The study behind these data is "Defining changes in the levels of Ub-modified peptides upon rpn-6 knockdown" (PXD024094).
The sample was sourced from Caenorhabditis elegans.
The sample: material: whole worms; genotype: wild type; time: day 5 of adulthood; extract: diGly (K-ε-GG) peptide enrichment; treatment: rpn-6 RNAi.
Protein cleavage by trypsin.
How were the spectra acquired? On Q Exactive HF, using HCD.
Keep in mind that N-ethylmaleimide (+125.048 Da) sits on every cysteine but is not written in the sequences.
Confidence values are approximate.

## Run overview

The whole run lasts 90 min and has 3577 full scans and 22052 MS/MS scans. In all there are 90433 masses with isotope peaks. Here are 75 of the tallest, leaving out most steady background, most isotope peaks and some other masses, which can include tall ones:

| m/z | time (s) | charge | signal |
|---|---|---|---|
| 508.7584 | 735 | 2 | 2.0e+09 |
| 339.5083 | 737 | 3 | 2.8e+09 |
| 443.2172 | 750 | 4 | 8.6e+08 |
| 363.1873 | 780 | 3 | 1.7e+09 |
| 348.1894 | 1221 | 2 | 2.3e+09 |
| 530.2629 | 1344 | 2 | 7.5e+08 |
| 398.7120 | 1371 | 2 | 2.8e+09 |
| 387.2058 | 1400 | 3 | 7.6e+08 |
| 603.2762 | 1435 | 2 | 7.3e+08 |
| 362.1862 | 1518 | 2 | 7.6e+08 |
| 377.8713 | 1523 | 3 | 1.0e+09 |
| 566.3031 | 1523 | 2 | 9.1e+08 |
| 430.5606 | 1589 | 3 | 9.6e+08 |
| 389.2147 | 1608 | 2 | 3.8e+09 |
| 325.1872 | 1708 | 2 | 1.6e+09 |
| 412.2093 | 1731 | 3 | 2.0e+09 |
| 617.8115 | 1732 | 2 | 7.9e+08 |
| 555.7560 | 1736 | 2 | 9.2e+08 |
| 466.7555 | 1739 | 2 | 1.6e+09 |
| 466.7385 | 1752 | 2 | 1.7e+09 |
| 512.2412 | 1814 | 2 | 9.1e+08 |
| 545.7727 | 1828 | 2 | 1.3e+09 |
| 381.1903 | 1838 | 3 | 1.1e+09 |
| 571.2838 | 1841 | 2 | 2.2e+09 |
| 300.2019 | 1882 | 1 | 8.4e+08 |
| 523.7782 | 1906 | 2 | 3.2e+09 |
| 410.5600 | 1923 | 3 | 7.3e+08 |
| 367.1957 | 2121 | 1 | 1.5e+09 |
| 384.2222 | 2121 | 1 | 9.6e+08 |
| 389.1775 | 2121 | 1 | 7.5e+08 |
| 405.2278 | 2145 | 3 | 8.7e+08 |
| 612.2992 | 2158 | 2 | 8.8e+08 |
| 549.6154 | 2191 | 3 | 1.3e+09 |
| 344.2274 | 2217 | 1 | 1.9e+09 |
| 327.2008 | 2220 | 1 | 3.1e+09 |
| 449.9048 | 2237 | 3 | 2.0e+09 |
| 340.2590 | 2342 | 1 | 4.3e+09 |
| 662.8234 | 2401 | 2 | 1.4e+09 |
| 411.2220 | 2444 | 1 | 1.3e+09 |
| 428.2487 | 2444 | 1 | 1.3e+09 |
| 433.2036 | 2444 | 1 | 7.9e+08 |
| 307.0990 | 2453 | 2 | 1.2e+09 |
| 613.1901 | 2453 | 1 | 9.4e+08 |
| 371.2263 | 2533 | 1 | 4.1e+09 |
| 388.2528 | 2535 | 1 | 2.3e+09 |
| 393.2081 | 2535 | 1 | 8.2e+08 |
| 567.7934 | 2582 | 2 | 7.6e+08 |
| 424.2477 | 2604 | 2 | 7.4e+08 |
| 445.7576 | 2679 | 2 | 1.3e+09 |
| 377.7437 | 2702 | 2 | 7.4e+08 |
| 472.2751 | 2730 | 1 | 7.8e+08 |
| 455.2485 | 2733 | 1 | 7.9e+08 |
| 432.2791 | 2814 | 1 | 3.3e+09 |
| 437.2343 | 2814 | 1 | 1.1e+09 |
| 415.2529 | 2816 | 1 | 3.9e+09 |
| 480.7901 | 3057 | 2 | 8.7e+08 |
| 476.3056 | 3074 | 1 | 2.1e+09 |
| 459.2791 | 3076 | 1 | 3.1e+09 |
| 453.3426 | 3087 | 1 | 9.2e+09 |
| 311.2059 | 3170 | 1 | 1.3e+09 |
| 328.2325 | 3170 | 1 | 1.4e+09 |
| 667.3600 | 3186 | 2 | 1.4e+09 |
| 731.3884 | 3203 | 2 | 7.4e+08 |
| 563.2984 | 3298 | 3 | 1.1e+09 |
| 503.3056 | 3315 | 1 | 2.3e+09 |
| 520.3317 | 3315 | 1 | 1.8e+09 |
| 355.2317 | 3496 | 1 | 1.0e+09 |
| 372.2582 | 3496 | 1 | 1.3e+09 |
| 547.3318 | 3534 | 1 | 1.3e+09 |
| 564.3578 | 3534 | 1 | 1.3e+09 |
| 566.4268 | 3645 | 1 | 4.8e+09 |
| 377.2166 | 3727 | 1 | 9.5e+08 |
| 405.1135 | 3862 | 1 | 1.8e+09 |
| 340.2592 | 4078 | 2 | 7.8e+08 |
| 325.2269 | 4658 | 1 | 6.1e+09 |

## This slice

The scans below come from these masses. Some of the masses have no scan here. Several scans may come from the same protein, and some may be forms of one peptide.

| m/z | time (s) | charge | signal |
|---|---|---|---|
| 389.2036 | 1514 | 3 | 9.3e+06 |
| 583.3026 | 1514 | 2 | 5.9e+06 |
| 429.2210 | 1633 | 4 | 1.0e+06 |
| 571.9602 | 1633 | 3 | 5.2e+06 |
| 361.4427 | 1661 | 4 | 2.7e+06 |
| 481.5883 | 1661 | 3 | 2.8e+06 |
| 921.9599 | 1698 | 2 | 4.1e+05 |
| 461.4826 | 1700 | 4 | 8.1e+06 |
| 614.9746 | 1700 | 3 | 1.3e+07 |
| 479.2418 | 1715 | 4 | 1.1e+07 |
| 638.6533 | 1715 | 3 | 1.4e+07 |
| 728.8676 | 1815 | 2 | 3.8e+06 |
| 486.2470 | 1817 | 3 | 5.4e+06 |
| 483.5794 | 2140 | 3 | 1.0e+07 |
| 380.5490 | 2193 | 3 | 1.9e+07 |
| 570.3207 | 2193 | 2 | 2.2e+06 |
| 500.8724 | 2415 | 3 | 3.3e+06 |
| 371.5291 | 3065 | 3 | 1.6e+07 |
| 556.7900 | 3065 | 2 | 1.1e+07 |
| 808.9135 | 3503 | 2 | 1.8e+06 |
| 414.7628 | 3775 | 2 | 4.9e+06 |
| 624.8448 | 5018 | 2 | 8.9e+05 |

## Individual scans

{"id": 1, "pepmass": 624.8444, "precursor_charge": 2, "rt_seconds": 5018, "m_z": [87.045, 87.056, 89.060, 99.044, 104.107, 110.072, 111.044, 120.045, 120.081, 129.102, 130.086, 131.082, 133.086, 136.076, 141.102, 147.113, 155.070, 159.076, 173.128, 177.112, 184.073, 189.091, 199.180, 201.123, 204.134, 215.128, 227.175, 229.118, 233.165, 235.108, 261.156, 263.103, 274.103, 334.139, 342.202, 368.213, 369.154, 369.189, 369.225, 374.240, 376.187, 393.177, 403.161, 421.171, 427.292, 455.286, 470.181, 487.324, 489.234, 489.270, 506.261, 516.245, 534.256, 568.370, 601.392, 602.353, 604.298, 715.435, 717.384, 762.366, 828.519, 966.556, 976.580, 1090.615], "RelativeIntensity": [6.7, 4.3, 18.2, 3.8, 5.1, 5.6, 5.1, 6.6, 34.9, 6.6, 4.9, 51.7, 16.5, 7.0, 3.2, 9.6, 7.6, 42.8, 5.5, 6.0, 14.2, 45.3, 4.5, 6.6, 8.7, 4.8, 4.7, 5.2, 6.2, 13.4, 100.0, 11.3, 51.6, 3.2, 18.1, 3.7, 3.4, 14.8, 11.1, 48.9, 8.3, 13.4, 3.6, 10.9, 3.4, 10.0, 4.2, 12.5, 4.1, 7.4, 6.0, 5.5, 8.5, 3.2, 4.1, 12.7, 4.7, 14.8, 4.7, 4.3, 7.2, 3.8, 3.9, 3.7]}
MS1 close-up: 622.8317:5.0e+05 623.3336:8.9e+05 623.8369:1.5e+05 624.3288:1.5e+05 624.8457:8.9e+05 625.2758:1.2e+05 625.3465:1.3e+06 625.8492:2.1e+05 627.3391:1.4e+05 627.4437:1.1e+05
Identified fragments: imm(N) at 87.06; imm(F) at 120.08; a2 at 131.08; b2 at 159.08; LL-CO internal at 199.18; LD-CO internal at 201.12; LL internal at 227.18; LD internal at 229.12; DF-CO internal at 235.11; y2 at 261.16; DF internal at 263.10; b3 at 274.10; ADF internal at 334.14; LLD internal at 342.20; y3 at 374.24; DFL internal at 376.19; a4 at 393.18; b4-H2O at 403.16; b4 at 421.17; LLDL internal at 455.29; y4 at 487.32; DFLL internal at 489.27; a5 at 506.26; b5-H2O at 516.25; b5 at 534.26; y5 at 602.35; y6 at 715.44; b7 at 762.37; y7 at 828.52; y9 at 1090.62
Suggested sequence: SADFLLDLLKN (0.99)
Protein: Large ribosomal subunit protein uL22 (rpl-17, Q9BL19)

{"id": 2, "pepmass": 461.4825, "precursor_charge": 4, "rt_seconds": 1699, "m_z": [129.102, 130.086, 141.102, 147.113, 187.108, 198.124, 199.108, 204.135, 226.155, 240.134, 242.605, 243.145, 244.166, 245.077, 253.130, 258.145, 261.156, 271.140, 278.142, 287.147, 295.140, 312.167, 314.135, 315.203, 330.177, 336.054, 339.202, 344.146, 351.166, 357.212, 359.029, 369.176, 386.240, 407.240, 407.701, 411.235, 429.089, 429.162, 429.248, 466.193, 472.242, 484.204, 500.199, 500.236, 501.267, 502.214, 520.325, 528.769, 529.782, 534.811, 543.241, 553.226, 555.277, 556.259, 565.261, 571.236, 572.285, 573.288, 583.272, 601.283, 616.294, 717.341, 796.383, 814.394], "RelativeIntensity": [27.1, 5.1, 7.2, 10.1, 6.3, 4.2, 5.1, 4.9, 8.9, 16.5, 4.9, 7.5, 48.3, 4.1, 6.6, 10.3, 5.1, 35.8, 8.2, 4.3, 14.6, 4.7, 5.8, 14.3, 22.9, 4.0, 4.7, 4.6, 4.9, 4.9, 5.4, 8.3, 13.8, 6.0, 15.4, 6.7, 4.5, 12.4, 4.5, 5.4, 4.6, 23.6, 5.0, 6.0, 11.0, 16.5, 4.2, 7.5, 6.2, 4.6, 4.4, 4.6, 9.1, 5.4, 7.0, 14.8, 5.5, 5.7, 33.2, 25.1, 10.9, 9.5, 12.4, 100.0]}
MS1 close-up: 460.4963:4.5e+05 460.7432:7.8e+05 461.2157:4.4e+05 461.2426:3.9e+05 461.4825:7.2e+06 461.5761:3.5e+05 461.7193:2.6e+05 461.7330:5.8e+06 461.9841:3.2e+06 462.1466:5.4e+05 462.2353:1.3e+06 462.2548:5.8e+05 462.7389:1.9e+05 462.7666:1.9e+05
Identified fragments: y1-H2O at 129.10; y1-NH3 at 130.09; y1 at 147.11; VS internal at 187.11; PT internal at 199.11; y2-H2O at 226.16; b2-H2O at 240.13; b4-H2O++ at 242.61; y2 at 244.17; ED internal at 245.08; b2 at 258.15; SK[GG]-H2O internal at 312.17; PTD internal at 314.14; y3 at 315.20; SK[GG] internal at 330.18; EDV internal at 344.15; b3-H2O at 369.18; y4 at 386.24; y8++ at 407.70; VSK[GG]-H2O internal at 411.24; PTDD internal at 429.16; VSK[GG] internal at 429.25; KEDV internal at 472.24; b4-H2O at 484.20; PTDDA internal at 500.20; y5 at 501.27; b4 at 502.21; y9++ at 528.77; b9-NH3++ at 555.28; PTDDAA internal at 571.24; y10++ at 572.29; a5 at 573.29; b5-H2O at 583.27; b5 at 601.28; y6 at 616.29; y7 at 717.34; y8-H2O at 796.38; y8 at 814.39
Suggested sequence: EKEDVVSK[GG]PTDDAAPK (0.99)
Protein: Large ribosomal subunit protein uL22 (rpl-17, Q9BL19)

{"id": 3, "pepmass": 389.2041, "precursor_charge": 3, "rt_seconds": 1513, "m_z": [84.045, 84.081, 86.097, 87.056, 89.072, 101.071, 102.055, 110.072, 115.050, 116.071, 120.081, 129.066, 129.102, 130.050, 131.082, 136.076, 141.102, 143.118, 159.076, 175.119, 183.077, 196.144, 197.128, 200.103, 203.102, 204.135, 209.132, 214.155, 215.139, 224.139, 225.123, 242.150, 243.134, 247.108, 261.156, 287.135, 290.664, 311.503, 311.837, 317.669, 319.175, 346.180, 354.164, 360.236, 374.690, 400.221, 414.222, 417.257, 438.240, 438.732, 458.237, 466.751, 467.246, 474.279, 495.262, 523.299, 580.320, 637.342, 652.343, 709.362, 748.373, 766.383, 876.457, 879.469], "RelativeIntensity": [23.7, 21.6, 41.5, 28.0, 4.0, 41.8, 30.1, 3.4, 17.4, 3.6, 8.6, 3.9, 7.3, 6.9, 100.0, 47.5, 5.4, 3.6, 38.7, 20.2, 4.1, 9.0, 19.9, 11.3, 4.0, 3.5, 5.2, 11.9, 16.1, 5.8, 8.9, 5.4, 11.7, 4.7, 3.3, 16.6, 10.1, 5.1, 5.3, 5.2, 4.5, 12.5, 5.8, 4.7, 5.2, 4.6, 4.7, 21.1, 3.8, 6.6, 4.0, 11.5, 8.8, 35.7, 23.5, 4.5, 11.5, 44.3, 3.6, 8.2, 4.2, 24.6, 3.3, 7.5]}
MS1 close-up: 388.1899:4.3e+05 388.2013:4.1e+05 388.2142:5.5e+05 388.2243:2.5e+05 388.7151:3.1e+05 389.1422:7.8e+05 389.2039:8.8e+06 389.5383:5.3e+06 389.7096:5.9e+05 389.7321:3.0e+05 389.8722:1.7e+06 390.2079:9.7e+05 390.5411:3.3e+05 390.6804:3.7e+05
Identified fragments: imm(E-H2O) at 84.05; imm(L/I) at 86.10; imm(Q) at 101.07; imm(E) at 102.06; a2 at 131.08; imm(Y) at 136.08; b2 at 159.08; y1 at 175.12; AQ internal at 200.10; y2++ at 209.13; QL-CO internal at 214.16; LE-CO internal at 215.14; LE-H2O internal at 225.12; QL internal at 242.15; LE internal at 243.13; b3 at 287.14; y4++ at 319.18; y5-H2O++ at 374.69; b4 at 400.22; y2 at 417.26; y3 at 474.28; y7-H2O++ at 495.26; y4 at 637.34; y5-H2O at 748.37; y5 at 766.38; y6 at 879.47
Suggested sequence: SAQLEYGK[GG]R (0.99)
Protein: Transitional endoplasmic reticulum ATPase homolog 2 (cdc-48.2, P54812)

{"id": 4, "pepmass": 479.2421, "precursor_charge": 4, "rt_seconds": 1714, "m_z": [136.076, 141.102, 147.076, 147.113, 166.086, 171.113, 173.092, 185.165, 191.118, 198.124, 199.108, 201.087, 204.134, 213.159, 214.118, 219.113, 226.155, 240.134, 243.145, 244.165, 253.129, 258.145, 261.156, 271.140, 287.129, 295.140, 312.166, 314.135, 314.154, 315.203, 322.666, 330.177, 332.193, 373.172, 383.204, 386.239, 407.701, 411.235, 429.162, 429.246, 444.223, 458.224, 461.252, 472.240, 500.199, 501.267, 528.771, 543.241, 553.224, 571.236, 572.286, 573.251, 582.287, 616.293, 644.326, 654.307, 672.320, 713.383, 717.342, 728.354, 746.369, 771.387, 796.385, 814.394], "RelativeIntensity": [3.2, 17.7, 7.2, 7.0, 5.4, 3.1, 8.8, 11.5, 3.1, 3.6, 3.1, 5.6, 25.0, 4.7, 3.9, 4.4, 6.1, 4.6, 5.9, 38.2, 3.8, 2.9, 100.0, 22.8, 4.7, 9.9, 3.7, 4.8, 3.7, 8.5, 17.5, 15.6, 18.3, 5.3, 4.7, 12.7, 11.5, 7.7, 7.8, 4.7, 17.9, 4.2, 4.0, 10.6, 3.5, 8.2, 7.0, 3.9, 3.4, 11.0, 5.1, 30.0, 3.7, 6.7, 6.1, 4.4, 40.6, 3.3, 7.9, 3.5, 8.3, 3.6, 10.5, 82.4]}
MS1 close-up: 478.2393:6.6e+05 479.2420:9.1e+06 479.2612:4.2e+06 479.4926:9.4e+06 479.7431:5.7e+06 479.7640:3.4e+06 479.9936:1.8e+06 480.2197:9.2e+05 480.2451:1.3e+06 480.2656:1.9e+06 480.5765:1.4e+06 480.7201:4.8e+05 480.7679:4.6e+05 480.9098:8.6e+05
Against scan 2, this peptide measures about 71.04 Da heavier. Shared peaks include that scan's y4, y5, y6, y7, y8, y8++, y9++ and y10++. Shifted by that mass: scan 2's b4 to 573.25 (b5 here), b5 to 672.32 (b6 here).
Identified fragments: y1 at 147.11; PT-CO internal at 171.11; a2 at 173.09; PT internal at 199.11; b2 at 201.09; y2-H2O at 226.16; AAP internal at 240.13; y2 at 244.17; EK internal at 258.15; b5++ at 287.13; SK[GG]-H2O internal at 312.17; PTD internal at 314.14; y3 at 315.20; SK[GG] internal at 330.18; KED internal at 373.17; y4 at 386.24; y8++ at 407.70; VSK[GG]-H2O internal at 411.24; PTDD internal at 429.16; VSK[GG] internal at 429.25; b4 at 458.22; KEDV internal at 472.24; PTDDA internal at 500.20; y5 at 501.27; y9++ at 528.77; PTDDAA internal at 571.24; y10++ at 572.29; b5 at 573.25; y6 at 616.29; a6 at 644.33; b6-H2O at 654.31; b6 at 672.32; y7 at 717.34; b7 at 771.39; y8-H2O at 796.39; y8 at 814.39
Suggested sequence: AEKEDVVSK[GG]PTDDAAPK (0.99)
Protein: Large ribosomal subunit protein uL22 (rpl-17, Q9BL19)

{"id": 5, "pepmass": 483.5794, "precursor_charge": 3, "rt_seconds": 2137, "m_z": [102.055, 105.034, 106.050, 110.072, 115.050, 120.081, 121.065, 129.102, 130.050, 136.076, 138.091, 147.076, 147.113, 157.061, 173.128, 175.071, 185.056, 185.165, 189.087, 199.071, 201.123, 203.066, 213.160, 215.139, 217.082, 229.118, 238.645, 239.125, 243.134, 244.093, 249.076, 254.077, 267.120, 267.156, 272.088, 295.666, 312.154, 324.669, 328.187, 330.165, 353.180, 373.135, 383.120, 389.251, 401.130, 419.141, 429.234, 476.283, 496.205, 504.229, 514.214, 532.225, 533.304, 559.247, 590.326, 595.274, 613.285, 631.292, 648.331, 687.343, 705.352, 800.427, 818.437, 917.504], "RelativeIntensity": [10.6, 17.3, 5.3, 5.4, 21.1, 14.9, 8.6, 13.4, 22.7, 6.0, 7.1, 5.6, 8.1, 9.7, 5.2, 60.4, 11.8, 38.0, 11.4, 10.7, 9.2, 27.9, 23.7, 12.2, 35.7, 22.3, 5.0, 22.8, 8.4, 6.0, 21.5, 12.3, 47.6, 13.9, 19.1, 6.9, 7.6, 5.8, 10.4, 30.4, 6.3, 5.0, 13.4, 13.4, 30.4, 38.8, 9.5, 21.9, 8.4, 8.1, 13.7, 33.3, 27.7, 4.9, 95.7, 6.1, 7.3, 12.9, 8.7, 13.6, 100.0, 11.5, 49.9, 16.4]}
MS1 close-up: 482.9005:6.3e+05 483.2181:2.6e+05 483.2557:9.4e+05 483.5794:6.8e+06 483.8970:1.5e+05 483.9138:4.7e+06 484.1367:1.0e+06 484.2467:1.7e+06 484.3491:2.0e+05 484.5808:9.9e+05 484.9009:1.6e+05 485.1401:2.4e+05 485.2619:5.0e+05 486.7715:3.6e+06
Identified fragments: imm(E) at 102.06; imm(F) at 120.08; a2 at 173.13; b2 at 201.12; b3-H2O at 312.15; b3 at 330.17; y5-H2O at 514.21; y5 at 532.23; y6-H2O at 613.29; y6 at 631.29; b6-H2O at 800.43; b6 at 818.44; b7 at 917.50
Suggested sequence: TVEFK[GG]VVETDPA (0.60); alternatively none of these (0.40)
Protein: Transitional endoplasmic reticulum ATPase homolog 2 (cdc-48.2, P54812), if the peptide is right

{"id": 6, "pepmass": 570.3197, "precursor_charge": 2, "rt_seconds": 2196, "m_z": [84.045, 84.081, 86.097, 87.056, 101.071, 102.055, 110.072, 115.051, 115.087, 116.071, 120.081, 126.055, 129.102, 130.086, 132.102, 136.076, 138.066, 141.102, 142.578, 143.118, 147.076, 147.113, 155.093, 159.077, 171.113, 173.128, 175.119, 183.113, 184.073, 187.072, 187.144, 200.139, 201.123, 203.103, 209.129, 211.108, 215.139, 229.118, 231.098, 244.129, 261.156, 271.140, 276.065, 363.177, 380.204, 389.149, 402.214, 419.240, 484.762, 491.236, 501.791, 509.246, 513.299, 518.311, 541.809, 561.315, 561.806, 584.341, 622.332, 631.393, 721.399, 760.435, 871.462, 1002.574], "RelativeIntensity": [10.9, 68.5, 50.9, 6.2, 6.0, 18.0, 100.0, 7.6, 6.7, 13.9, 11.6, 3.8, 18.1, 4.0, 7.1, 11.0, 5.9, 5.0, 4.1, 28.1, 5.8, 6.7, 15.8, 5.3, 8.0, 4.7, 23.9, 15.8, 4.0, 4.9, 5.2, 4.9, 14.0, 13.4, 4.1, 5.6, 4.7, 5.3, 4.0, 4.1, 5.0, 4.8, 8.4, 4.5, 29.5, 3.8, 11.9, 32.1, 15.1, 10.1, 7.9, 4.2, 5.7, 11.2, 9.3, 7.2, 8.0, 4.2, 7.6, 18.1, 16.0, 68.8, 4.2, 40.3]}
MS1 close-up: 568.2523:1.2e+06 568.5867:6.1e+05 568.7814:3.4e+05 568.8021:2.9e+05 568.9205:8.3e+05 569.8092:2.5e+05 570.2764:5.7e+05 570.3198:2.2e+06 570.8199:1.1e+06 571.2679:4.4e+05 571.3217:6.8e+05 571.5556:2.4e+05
Identified fragments: imm(E-H2O) at 84.05; imm(L/I) at 86.10; imm(E) at 102.06; imm(H) at 110.07; imm(F) at 120.08; y1 at 175.12; b2-NH3 at 363.18; b2 at 380.20; y3-NH3 at 402.21; y3 at 419.24; b3-H2O at 491.24; y7++ at 501.79; b3 at 509.25; y4 at 518.31; parent-H2O++ at 561.32; parent-NH3++ at 561.81; K[GG]EIV internal at 584.34; b4 at 622.33; y5 at 631.39; b5 at 721.40; y6 at 760.44; y7 at 1002.57
Suggested sequence: HK[GG]EIVPFR (0.99)
Protein: Large ribosomal subunit protein uL22 (rpl-17, Q9BL19)

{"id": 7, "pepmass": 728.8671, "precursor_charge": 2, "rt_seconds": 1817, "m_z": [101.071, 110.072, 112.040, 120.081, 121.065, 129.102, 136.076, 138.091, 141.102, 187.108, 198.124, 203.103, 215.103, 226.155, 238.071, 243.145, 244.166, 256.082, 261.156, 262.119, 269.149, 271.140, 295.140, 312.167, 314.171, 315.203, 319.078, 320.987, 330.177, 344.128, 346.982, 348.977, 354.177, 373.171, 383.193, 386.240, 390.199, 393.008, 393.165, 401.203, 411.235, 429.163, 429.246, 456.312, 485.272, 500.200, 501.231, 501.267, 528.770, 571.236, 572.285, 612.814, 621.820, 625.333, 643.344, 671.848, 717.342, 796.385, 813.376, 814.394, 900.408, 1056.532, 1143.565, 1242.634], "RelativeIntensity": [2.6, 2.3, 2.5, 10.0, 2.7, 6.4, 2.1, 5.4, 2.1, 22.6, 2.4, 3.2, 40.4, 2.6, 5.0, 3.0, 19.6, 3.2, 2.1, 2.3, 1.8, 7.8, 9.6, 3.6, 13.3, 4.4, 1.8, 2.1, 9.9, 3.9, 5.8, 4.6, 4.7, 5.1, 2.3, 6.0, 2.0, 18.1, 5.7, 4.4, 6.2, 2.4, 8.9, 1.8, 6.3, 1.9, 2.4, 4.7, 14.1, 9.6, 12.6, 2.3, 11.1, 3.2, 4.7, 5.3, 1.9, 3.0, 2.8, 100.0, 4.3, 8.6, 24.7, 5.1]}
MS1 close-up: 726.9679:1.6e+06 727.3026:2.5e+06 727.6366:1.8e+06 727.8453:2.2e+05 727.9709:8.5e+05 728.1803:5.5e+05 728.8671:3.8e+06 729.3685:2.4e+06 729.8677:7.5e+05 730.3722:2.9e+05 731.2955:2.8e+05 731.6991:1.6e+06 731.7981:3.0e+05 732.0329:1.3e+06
Against scan 2, the neutral mass is about 386.18 Da lighter. Recurring here: scan 2's y2, y3, y4, y5, y7, y8, y9++ and y10++. Shifted by that mass: scan 2's b5 to 215.10 (b2 here).
Identified fragments: y1-H2O at 129.10; a2 at 187.11; b2 at 215.10; y2-H2O at 226.16; y2 at 244.17; SK[GG]-H2O internal at 312.17; b3 at 314.17; y3 at 315.20; SK[GG] internal at 330.18; b4-H2O at 383.19; y4 at 386.24; b4 at 401.20; VSK[GG]-H2O internal at 411.24; PTDD internal at 429.16; VSK[GG] internal at 429.25; PTDDA internal at 500.20; y5 at 501.27; y9++ at 528.77; PTDDAA internal at 571.24; y10++ at 572.29; y11-H2O++ at 612.81; y11++ at 621.82; b5-H2O at 625.33; b5 at 643.34; y7 at 717.34; y8-H2O at 796.39; y8 at 814.39; y9 at 1056.53; y10 at 1143.57; y11 at 1242.63
Suggested sequence: DVVSK[GG]PTDDAAPK (0.99)
Protein: Large ribosomal subunit protein uL22 (rpl-17, Q9BL19)

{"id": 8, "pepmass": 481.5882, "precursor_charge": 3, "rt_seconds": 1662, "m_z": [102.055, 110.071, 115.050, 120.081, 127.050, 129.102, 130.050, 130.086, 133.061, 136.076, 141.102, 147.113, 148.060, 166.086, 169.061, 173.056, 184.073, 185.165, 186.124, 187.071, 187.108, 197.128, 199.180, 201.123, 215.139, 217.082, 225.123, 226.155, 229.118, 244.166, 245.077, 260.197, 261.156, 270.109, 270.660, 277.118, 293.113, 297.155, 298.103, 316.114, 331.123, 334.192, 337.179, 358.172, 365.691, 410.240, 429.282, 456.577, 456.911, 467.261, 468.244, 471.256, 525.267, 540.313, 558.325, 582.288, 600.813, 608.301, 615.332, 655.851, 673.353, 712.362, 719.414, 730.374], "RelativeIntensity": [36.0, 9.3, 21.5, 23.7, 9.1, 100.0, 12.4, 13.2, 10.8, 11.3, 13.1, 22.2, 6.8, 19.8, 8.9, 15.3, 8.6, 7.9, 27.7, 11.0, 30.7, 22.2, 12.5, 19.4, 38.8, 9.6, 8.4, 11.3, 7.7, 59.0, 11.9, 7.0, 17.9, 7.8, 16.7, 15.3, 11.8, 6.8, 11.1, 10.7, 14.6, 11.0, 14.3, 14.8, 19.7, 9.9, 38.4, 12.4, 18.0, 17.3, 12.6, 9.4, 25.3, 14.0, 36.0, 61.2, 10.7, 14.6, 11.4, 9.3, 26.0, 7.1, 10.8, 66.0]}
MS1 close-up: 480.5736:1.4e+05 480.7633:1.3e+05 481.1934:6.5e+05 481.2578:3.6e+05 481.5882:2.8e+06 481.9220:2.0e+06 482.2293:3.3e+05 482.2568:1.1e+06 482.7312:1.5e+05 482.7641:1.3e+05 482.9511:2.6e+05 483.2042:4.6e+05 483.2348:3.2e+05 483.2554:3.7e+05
Identified fragments: a1 at 102.06; y1-H2O at 129.10; y1-NH3 at 130.09; y1 at 147.11; EG-H2O internal at 169.06; GD internal at 173.06; GK internal at 186.12; EG internal at 187.07; DI-CO internal at 201.12; a2 at 215.14; DE-CO internal at 217.08; b2-H2O at 225.12; y2-H2O at 226.16; DI internal at 229.12; y2 at 244.17; DE internal at 245.08; y5-H2O++ at 270.66; y6++ at 337.18; K[GG]D internal at 358.17; y7++ at 365.69; y4 at 429.28; b3-H2O at 467.26; b3-NH3 at 468.24; LK[GG]D internal at 471.26; y5-H2O at 540.31; y5 at 558.33; b4-H2O at 582.29; y10++ at 600.81; y6 at 673.35; y7-H2O at 712.36; y7 at 730.37
Suggested sequence: ELK[GG]DIGDEGKPK (0.99)
Protein: Protein phosphatase ppm-1.G (ppm-1.G, P49595)

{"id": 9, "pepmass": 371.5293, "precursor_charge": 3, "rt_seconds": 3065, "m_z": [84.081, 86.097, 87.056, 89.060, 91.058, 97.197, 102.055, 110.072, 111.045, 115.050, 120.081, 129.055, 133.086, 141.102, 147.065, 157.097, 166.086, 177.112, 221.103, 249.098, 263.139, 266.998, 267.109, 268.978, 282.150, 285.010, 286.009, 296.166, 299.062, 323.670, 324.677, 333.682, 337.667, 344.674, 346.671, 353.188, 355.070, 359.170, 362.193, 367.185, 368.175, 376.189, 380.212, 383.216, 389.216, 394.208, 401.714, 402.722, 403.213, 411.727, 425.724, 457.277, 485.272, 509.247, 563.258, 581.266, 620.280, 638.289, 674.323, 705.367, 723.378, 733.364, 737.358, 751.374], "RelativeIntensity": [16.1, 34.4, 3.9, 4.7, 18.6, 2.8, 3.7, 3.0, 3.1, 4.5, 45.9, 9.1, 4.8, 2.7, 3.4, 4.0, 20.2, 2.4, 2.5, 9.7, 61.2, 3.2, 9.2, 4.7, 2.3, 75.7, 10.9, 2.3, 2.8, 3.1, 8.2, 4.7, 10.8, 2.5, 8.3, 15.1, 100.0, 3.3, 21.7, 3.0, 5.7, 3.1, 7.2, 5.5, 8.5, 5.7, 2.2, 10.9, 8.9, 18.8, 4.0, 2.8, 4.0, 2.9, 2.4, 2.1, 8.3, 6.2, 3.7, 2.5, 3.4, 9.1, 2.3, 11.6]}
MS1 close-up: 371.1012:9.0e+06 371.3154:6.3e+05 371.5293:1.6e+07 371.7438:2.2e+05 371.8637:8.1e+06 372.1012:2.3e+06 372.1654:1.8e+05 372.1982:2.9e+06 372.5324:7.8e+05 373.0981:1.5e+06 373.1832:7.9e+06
Identified fragments: imm(L/I) at 86.10; a1 at 102.06; imm(H) at 110.07; imm(F) at 120.08; y1 at 166.09; b2-H2O at 249.10; y2 at 263.14; b2 at 267.11; b5-H2O++ at 367.19; b5++ at 376.19; b6++ at 425.72; K[GG]EI internal at 485.27; b3 at 509.25; b4-H2O at 620.28; b4 at 638.29; a5 at 723.38; b5-H2O at 733.36; b5 at 751.37
Suggested sequence: EHK[GG]EIVPF (0.99)
Protein: Large ribosomal subunit protein uL22 (rpl-17, Q9BL19)

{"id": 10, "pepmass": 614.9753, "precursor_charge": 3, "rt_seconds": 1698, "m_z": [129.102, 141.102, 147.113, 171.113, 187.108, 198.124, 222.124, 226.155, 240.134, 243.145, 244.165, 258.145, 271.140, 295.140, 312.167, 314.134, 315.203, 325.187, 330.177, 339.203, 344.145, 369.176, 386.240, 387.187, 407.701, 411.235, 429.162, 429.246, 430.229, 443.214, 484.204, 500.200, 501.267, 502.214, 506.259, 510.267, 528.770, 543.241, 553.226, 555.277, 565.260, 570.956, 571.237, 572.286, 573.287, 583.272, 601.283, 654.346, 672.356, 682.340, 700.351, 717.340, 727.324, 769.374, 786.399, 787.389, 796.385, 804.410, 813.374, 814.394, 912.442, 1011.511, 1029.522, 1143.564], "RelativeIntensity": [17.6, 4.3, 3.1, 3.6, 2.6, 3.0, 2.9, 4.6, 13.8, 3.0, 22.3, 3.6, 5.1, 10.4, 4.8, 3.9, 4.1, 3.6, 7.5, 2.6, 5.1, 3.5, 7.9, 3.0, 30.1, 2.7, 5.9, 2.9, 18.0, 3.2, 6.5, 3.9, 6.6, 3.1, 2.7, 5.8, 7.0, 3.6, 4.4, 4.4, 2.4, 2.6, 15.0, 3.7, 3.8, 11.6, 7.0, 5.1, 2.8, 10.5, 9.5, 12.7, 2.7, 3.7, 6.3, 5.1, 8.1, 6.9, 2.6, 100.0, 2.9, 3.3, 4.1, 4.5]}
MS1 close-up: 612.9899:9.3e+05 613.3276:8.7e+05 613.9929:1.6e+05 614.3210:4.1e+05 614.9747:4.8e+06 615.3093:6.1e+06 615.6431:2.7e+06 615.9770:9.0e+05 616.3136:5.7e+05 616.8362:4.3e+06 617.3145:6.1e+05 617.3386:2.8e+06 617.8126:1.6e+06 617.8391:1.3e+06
Same neutral mass as scan 2, at another charge and at about the same time. Shared peaks include that scan's y3, y4, y5, y7, y8, y8++, y9++ and y10++.
Identified fragments: y1-H2O at 129.10; y1 at 147.11; VS internal at 187.11; y2-H2O at 226.16; b2-H2O at 240.13; y2 at 244.17; b2 at 258.15; SK[GG]-H2O internal at 312.17; PTD internal at 314.13; y3 at 315.20; SK[GG] internal at 330.18; EDV internal at 344.15; b3-H2O at 369.18; y4 at 386.24; b3 at 387.19; y8++ at 407.70; VSK[GG]-H2O internal at 411.24; PTDD internal at 429.16; VSK[GG] internal at 429.25; EDVV internal at 443.21; b4-H2O at 484.20; PTDDA internal at 500.20; y5 at 501.27; b4 at 502.21; b8-H2O++ at 506.26; y9++ at 528.77; b9-NH3++ at 555.28; PTDDAA internal at 571.24; y10++ at 572.29; a5 at 573.29; b5-H2O at 583.27; b5 at 601.28; a6 at 672.36; b6-H2O at 682.34; b6 at 700.35; y7 at 717.34; b7-H2O at 769.37; b7 at 787.39; y8-H2O at 796.39; y8 at 814.39; b8-H2O at 1011.51; b8 at 1029.52; y10 at 1143.56
Suggested sequence: EKEDVVSK[GG]PTDDAAPK (0.99)
Protein: Large ribosomal subunit protein uL22 (rpl-17, Q9BL19)

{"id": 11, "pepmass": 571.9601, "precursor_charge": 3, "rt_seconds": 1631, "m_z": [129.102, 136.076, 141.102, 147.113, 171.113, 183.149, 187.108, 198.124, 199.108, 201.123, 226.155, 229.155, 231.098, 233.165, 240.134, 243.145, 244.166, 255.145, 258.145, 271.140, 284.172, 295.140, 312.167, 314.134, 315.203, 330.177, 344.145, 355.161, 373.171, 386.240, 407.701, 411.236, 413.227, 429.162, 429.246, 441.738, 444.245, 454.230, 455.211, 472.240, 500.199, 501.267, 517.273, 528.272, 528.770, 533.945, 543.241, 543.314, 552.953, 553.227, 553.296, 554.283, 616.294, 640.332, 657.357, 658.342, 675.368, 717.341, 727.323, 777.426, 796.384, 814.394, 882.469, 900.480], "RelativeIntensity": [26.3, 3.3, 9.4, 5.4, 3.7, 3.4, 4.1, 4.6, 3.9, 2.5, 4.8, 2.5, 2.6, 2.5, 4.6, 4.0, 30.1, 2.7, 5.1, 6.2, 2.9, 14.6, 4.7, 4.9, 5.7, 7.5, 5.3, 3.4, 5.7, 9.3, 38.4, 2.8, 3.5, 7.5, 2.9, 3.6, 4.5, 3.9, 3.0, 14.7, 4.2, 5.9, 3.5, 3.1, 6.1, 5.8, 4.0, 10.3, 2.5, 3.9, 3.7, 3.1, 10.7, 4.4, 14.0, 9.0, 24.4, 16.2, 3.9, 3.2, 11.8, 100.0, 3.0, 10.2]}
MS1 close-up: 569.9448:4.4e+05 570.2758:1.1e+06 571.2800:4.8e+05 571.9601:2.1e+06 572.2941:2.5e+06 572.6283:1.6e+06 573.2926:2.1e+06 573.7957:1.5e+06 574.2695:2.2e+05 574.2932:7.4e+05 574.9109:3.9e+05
Relative to scan 2, this peptide measures about 129.04 Da lighter. Recurring here: that scan's y3, y4, y5, y6, y7, y8, y8++ and y9++. Moved by the same mass: that scan's b4 to 373.17 (b3 here), b5 to 472.24 (b4 here).
Identified fragments: y1-H2O at 129.10; y1 at 147.11; PT-CO internal at 171.11; VS internal at 187.11; PT internal at 199.11; y2-H2O at 226.16; b2-H2O at 240.13; y2 at 244.17; b2 at 258.15; SK[GG]-H2O internal at 312.17; PTD internal at 314.13; y3 at 315.20; SK[GG] internal at 330.18; EDV internal at 344.15; b3-H2O at 355.16; b3 at 373.17; y4 at 386.24; y8++ at 407.70; VSK[GG]-H2O internal at 411.24; PTDD internal at 429.16; VSK[GG] internal at 429.25; b7-H2O++ at 441.74; a4 at 444.25; b4-H2O at 454.23; b4-NH3 at 455.21; b4 at 472.24; PTDDA internal at 500.20; y5 at 501.27; y9++ at 528.77; b5-H2O at 553.30; b5-NH3 at 554.28; y6 at 616.29; b6-H2O at 640.33; b6 at 658.34; y7 at 717.34; y8-H2O at 796.38; y8 at 814.39; b7-H2O at 882.47; b7 at 900.48
Suggested sequence: KEDVVSK[GG]PTDDAAPK (0.99)
Protein: Large ribosomal subunit protein uL22 (rpl-17, Q9BL19)

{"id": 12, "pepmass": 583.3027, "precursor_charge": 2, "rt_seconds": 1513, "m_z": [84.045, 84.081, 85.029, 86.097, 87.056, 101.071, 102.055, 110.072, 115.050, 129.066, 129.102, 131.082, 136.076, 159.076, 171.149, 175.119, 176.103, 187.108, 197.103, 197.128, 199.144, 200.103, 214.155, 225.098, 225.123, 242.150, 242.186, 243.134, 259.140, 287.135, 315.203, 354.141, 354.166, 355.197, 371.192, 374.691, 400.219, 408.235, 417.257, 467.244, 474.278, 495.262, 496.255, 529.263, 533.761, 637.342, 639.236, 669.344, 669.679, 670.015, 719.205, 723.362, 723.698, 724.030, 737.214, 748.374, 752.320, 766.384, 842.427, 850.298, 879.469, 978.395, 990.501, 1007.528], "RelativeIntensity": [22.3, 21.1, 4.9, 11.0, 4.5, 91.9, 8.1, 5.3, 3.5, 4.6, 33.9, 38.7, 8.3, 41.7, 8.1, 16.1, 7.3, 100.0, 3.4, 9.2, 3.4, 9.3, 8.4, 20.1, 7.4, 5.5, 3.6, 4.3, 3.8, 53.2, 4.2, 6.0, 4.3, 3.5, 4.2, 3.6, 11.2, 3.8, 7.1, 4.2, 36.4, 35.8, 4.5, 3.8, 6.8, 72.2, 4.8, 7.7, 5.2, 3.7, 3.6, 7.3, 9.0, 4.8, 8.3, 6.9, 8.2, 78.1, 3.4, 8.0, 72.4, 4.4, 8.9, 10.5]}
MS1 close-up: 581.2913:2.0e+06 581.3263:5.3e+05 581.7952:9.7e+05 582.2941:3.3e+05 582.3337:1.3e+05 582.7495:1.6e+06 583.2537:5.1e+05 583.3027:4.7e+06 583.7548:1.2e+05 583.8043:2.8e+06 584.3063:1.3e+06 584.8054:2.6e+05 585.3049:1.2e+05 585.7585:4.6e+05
Same neutral mass as scan 3, at another charge and at about the same time. The peaks in common include that scan's b3, b4, y1, y2, y3, y4, y5 and y6.
Identified fragments: imm(E-H2O) at 84.05; imm(L/I) at 86.10; imm(Q) at 101.07; imm(E) at 102.06; a2 at 131.08; imm(Y) at 136.08; b2 at 159.08; y1 at 175.12; AQ internal at 200.10; QL-CO internal at 214.16; LE-H2O internal at 225.12; QL internal at 242.15; LE internal at 243.13; a3 at 259.14; b3 at 287.14; QLE internal at 371.19; y5-H2O++ at 374.69; b4 at 400.22; y2 at 417.26; y3 at 474.28; y7-H2O++ at 495.26; b5 at 529.26; y4 at 637.34; y5-H2O at 748.37; y5 at 766.38; y6 at 879.47; y7-NH3 at 990.50; y7 at 1007.53
Suggested sequence: SAQLEYGK[GG]R (0.99)
Protein: Transitional endoplasmic reticulum ATPase homolog 2 (cdc-48.2, P54812)

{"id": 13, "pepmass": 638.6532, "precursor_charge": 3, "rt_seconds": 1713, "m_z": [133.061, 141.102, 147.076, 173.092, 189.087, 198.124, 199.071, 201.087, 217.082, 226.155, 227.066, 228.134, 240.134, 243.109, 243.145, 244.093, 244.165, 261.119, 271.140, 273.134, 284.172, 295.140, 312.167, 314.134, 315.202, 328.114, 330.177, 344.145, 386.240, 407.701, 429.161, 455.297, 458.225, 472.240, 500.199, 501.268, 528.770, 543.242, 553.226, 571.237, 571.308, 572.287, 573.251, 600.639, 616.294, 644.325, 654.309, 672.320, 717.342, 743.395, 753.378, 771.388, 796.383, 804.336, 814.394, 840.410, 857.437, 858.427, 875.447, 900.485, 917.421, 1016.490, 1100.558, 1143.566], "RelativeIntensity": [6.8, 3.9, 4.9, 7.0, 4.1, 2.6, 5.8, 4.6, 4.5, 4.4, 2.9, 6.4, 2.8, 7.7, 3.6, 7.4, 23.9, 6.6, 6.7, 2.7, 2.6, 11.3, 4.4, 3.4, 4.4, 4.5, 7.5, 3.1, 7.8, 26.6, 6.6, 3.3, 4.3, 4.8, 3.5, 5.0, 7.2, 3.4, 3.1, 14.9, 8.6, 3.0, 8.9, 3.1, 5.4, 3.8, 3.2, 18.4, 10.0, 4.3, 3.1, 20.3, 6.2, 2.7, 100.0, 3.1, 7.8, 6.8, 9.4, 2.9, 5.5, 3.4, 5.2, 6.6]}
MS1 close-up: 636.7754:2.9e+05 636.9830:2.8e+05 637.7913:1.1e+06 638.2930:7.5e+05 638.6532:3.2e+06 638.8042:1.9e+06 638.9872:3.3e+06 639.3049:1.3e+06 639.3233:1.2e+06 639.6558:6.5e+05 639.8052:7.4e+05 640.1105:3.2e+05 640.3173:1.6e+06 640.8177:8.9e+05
The same neutral mass as scan 4, at another charge and at about the same time. Recurring here: scan 4's y4, y5, y6, y7, y8, y8++, y9++ and y10++.
Identified fragments: a2 at 173.09; TD-CO internal at 189.09; TD-H2O internal at 199.07; b2 at 201.09; TD internal at 217.08; y2-H2O at 226.16; AAP internal at 240.13; y2 at 244.17; SK[GG]-H2O internal at 312.17; PTD internal at 314.13; y3 at 315.20; SK[GG] internal at 330.18; EDV internal at 344.15; y4 at 386.24; y8++ at 407.70; PTDD internal at 429.16; b4 at 458.23; KEDV internal at 472.24; PTDDA internal at 500.20; y5 at 501.27; y9++ at 528.77; PTDDAA internal at 571.24; y10++ at 572.29; b5 at 573.25; y6 at 616.29; a6 at 644.33; b6-H2O at 654.31; b6 at 672.32; y7 at 717.34; a7 at 743.40; b7-H2O at 753.38; b7 at 771.39; y8-H2O at 796.38; y8 at 814.39; b8-H2O at 840.41; y15++ at 857.44; b8 at 858.43; b9 at 1100.56; y10 at 1143.57
Suggested sequence: AEKEDVVSK[GG]PTDDAAPK (0.99)
Protein: Large ribosomal subunit protein uL22 (rpl-17, Q9BL19)

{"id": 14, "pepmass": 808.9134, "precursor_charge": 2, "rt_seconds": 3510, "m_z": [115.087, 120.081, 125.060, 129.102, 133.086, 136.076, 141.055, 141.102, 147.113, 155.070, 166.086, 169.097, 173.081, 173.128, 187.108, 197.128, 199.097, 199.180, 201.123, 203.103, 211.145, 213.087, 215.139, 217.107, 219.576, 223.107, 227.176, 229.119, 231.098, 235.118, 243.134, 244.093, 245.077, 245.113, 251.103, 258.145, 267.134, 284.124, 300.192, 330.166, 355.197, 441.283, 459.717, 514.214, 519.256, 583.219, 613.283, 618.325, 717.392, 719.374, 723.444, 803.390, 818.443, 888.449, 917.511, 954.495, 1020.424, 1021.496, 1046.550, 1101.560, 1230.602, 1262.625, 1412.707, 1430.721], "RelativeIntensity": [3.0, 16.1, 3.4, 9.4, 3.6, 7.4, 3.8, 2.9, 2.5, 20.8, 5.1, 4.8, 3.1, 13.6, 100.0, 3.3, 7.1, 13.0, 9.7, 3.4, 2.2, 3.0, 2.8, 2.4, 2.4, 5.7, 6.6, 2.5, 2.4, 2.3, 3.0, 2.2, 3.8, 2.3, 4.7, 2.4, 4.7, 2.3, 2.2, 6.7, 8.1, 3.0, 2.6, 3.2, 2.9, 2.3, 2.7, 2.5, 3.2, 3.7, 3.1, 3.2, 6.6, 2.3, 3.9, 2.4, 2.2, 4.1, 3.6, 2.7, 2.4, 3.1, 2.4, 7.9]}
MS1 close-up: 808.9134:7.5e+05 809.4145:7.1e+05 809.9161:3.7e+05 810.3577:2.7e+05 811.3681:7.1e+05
Identified fragments: imm(F) at 120.08; y2-H2O at 169.10; a2 at 173.13; y2 at 187.11; b2 at 201.12; ET-CO internal at 203.10; DP internal at 213.09; VE internal at 229.12; ET internal at 231.10; y3 at 258.15; DPA internal at 284.12; b3 at 330.17; y4 at 355.20; K[GG]VV internal at 441.28; EFK[GG] internal at 519.26; VEFK[GG] internal at 618.33; b5 at 719.37; b6 at 818.44; b7 at 917.51; b8 at 1046.55; b10 at 1262.63; b12-H2O at 1412.71; b12 at 1430.72
Suggested sequence: TVEFK[GG]VVETDPAPA (0.99)
Protein: Transitional endoplasmic reticulum ATPase homolog 2 (cdc-48.2, P54812)

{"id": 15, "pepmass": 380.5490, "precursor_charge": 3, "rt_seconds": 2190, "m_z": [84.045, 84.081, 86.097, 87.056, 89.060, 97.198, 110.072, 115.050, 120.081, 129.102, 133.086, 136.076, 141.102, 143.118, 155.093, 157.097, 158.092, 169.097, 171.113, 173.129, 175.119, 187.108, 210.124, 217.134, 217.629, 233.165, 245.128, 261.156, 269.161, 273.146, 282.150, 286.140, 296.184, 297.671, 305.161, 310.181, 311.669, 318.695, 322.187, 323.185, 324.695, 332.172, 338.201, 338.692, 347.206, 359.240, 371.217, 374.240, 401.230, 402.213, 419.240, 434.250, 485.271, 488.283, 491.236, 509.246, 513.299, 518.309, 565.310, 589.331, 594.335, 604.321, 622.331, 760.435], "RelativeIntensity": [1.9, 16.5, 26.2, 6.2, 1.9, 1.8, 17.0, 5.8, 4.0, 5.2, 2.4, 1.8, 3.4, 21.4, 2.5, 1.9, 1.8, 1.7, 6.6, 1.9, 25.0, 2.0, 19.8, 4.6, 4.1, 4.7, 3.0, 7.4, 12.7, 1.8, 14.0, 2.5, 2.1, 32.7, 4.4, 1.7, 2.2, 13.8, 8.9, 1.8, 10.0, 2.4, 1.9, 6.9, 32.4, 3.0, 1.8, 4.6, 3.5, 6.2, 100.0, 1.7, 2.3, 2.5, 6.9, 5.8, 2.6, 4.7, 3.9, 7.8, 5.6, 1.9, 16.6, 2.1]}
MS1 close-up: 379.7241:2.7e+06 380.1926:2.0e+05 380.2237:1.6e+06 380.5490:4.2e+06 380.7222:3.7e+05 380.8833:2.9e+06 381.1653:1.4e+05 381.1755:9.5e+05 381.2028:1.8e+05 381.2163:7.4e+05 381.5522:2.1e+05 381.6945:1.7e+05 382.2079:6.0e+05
Same neutral mass as scan 6, at another charge and at about the same time. The peaks in common include scan 6's b3, b4, y1, y3, y4 and y6.
Identified fragments: imm(E-H2O) at 84.05; imm(L/I) at 86.10; imm(H) at 110.07; imm(F) at 120.08; y1-NH3 at 158.09; y1 at 175.12; y3++ at 210.12; PF-CO internal at 217.13; PF internal at 245.13; y2-NH3 at 305.16; b4++ at 311.67; y2 at 322.19; y3-H2O at 401.23; y3-NH3 at 402.21; y3 at 419.24; K[GG]EI internal at 485.27; b3-H2O at 491.24; b3 at 509.25; y4 at 518.31; a4 at 594.34; b4-H2O at 604.32; b4 at 622.33; y6 at 760.44
Suggested sequence: HK[GG]EIVPFR (0.99)
Protein: Large ribosomal subunit protein uL22 (rpl-17, Q9BL19)

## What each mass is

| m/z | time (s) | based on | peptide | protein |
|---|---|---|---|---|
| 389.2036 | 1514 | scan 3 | SAQLEYGK[GG]R | cdc-48.2 |
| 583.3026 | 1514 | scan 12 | SAQLEYGK[GG]R | cdc-48.2 |
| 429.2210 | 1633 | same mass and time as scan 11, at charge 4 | KEDVVSK[GG]PTDDAAPK | rpl-17 |
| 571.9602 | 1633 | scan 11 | KEDVVSK[GG]PTDDAAPK | rpl-17 |
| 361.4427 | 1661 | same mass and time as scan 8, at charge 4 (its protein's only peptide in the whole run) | ELK[GG]DIGDEGKPK | ppm-1.G (rests on one peptide) |
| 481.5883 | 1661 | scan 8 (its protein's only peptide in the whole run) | ELK[GG]DIGDEGKPK | ppm-1.G (rests on one peptide) |
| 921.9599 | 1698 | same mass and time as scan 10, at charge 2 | EKEDVVSK[GG]PTDDAAPK | rpl-17 |
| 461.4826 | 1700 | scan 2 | EKEDVVSK[GG]PTDDAAPK | rpl-17 |
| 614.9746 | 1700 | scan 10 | EKEDVVSK[GG]PTDDAAPK | rpl-17 |
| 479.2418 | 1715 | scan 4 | AEKEDVVSK[GG]PTDDAAPK | rpl-17 |
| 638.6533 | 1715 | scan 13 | AEKEDVVSK[GG]PTDDAAPK | rpl-17 |
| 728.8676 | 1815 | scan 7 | DVVSK[GG]PTDDAAPK | rpl-17 |
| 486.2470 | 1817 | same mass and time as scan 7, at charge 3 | DVVSK[GG]PTDDAAPK | rpl-17 |
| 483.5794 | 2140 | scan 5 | TVEFK[GG]VVETDPA (uncertain) | cdc-48.2, if the peptide is right |
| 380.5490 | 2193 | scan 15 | HK[GG]EIVPFR | rpl-17 |
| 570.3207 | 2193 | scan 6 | HK[GG]EIVPFR | rpl-17 |
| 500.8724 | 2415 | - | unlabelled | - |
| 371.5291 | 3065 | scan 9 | EHK[GG]EIVPF | rpl-17 |
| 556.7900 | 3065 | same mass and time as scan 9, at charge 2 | EHK[GG]EIVPF | rpl-17 |
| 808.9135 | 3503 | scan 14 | TVEFK[GG]VVETDPAPA | cdc-48.2 |
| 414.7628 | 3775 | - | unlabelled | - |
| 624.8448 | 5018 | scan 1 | SADFLLDLLKN | rpl-17 |

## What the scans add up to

- Scans 1, 2, 4, 6, 7, 9, 10, 11, 13 and 15: 7 peptides of Large ribosomal subunit protein uL22 (rpl-17, Q9BL19). These scans cover residues 55-63, 89-99 and 153-169 of its 187 residues.
- Scans 3, 12 and 14: 2 peptides of Transitional endoplasmic reticulum ATPase homolog 2 (cdc-48.2, P54812). These scans cover residues 110-118 and 165-178 of its 810 residues. Scan 5 may belong here too.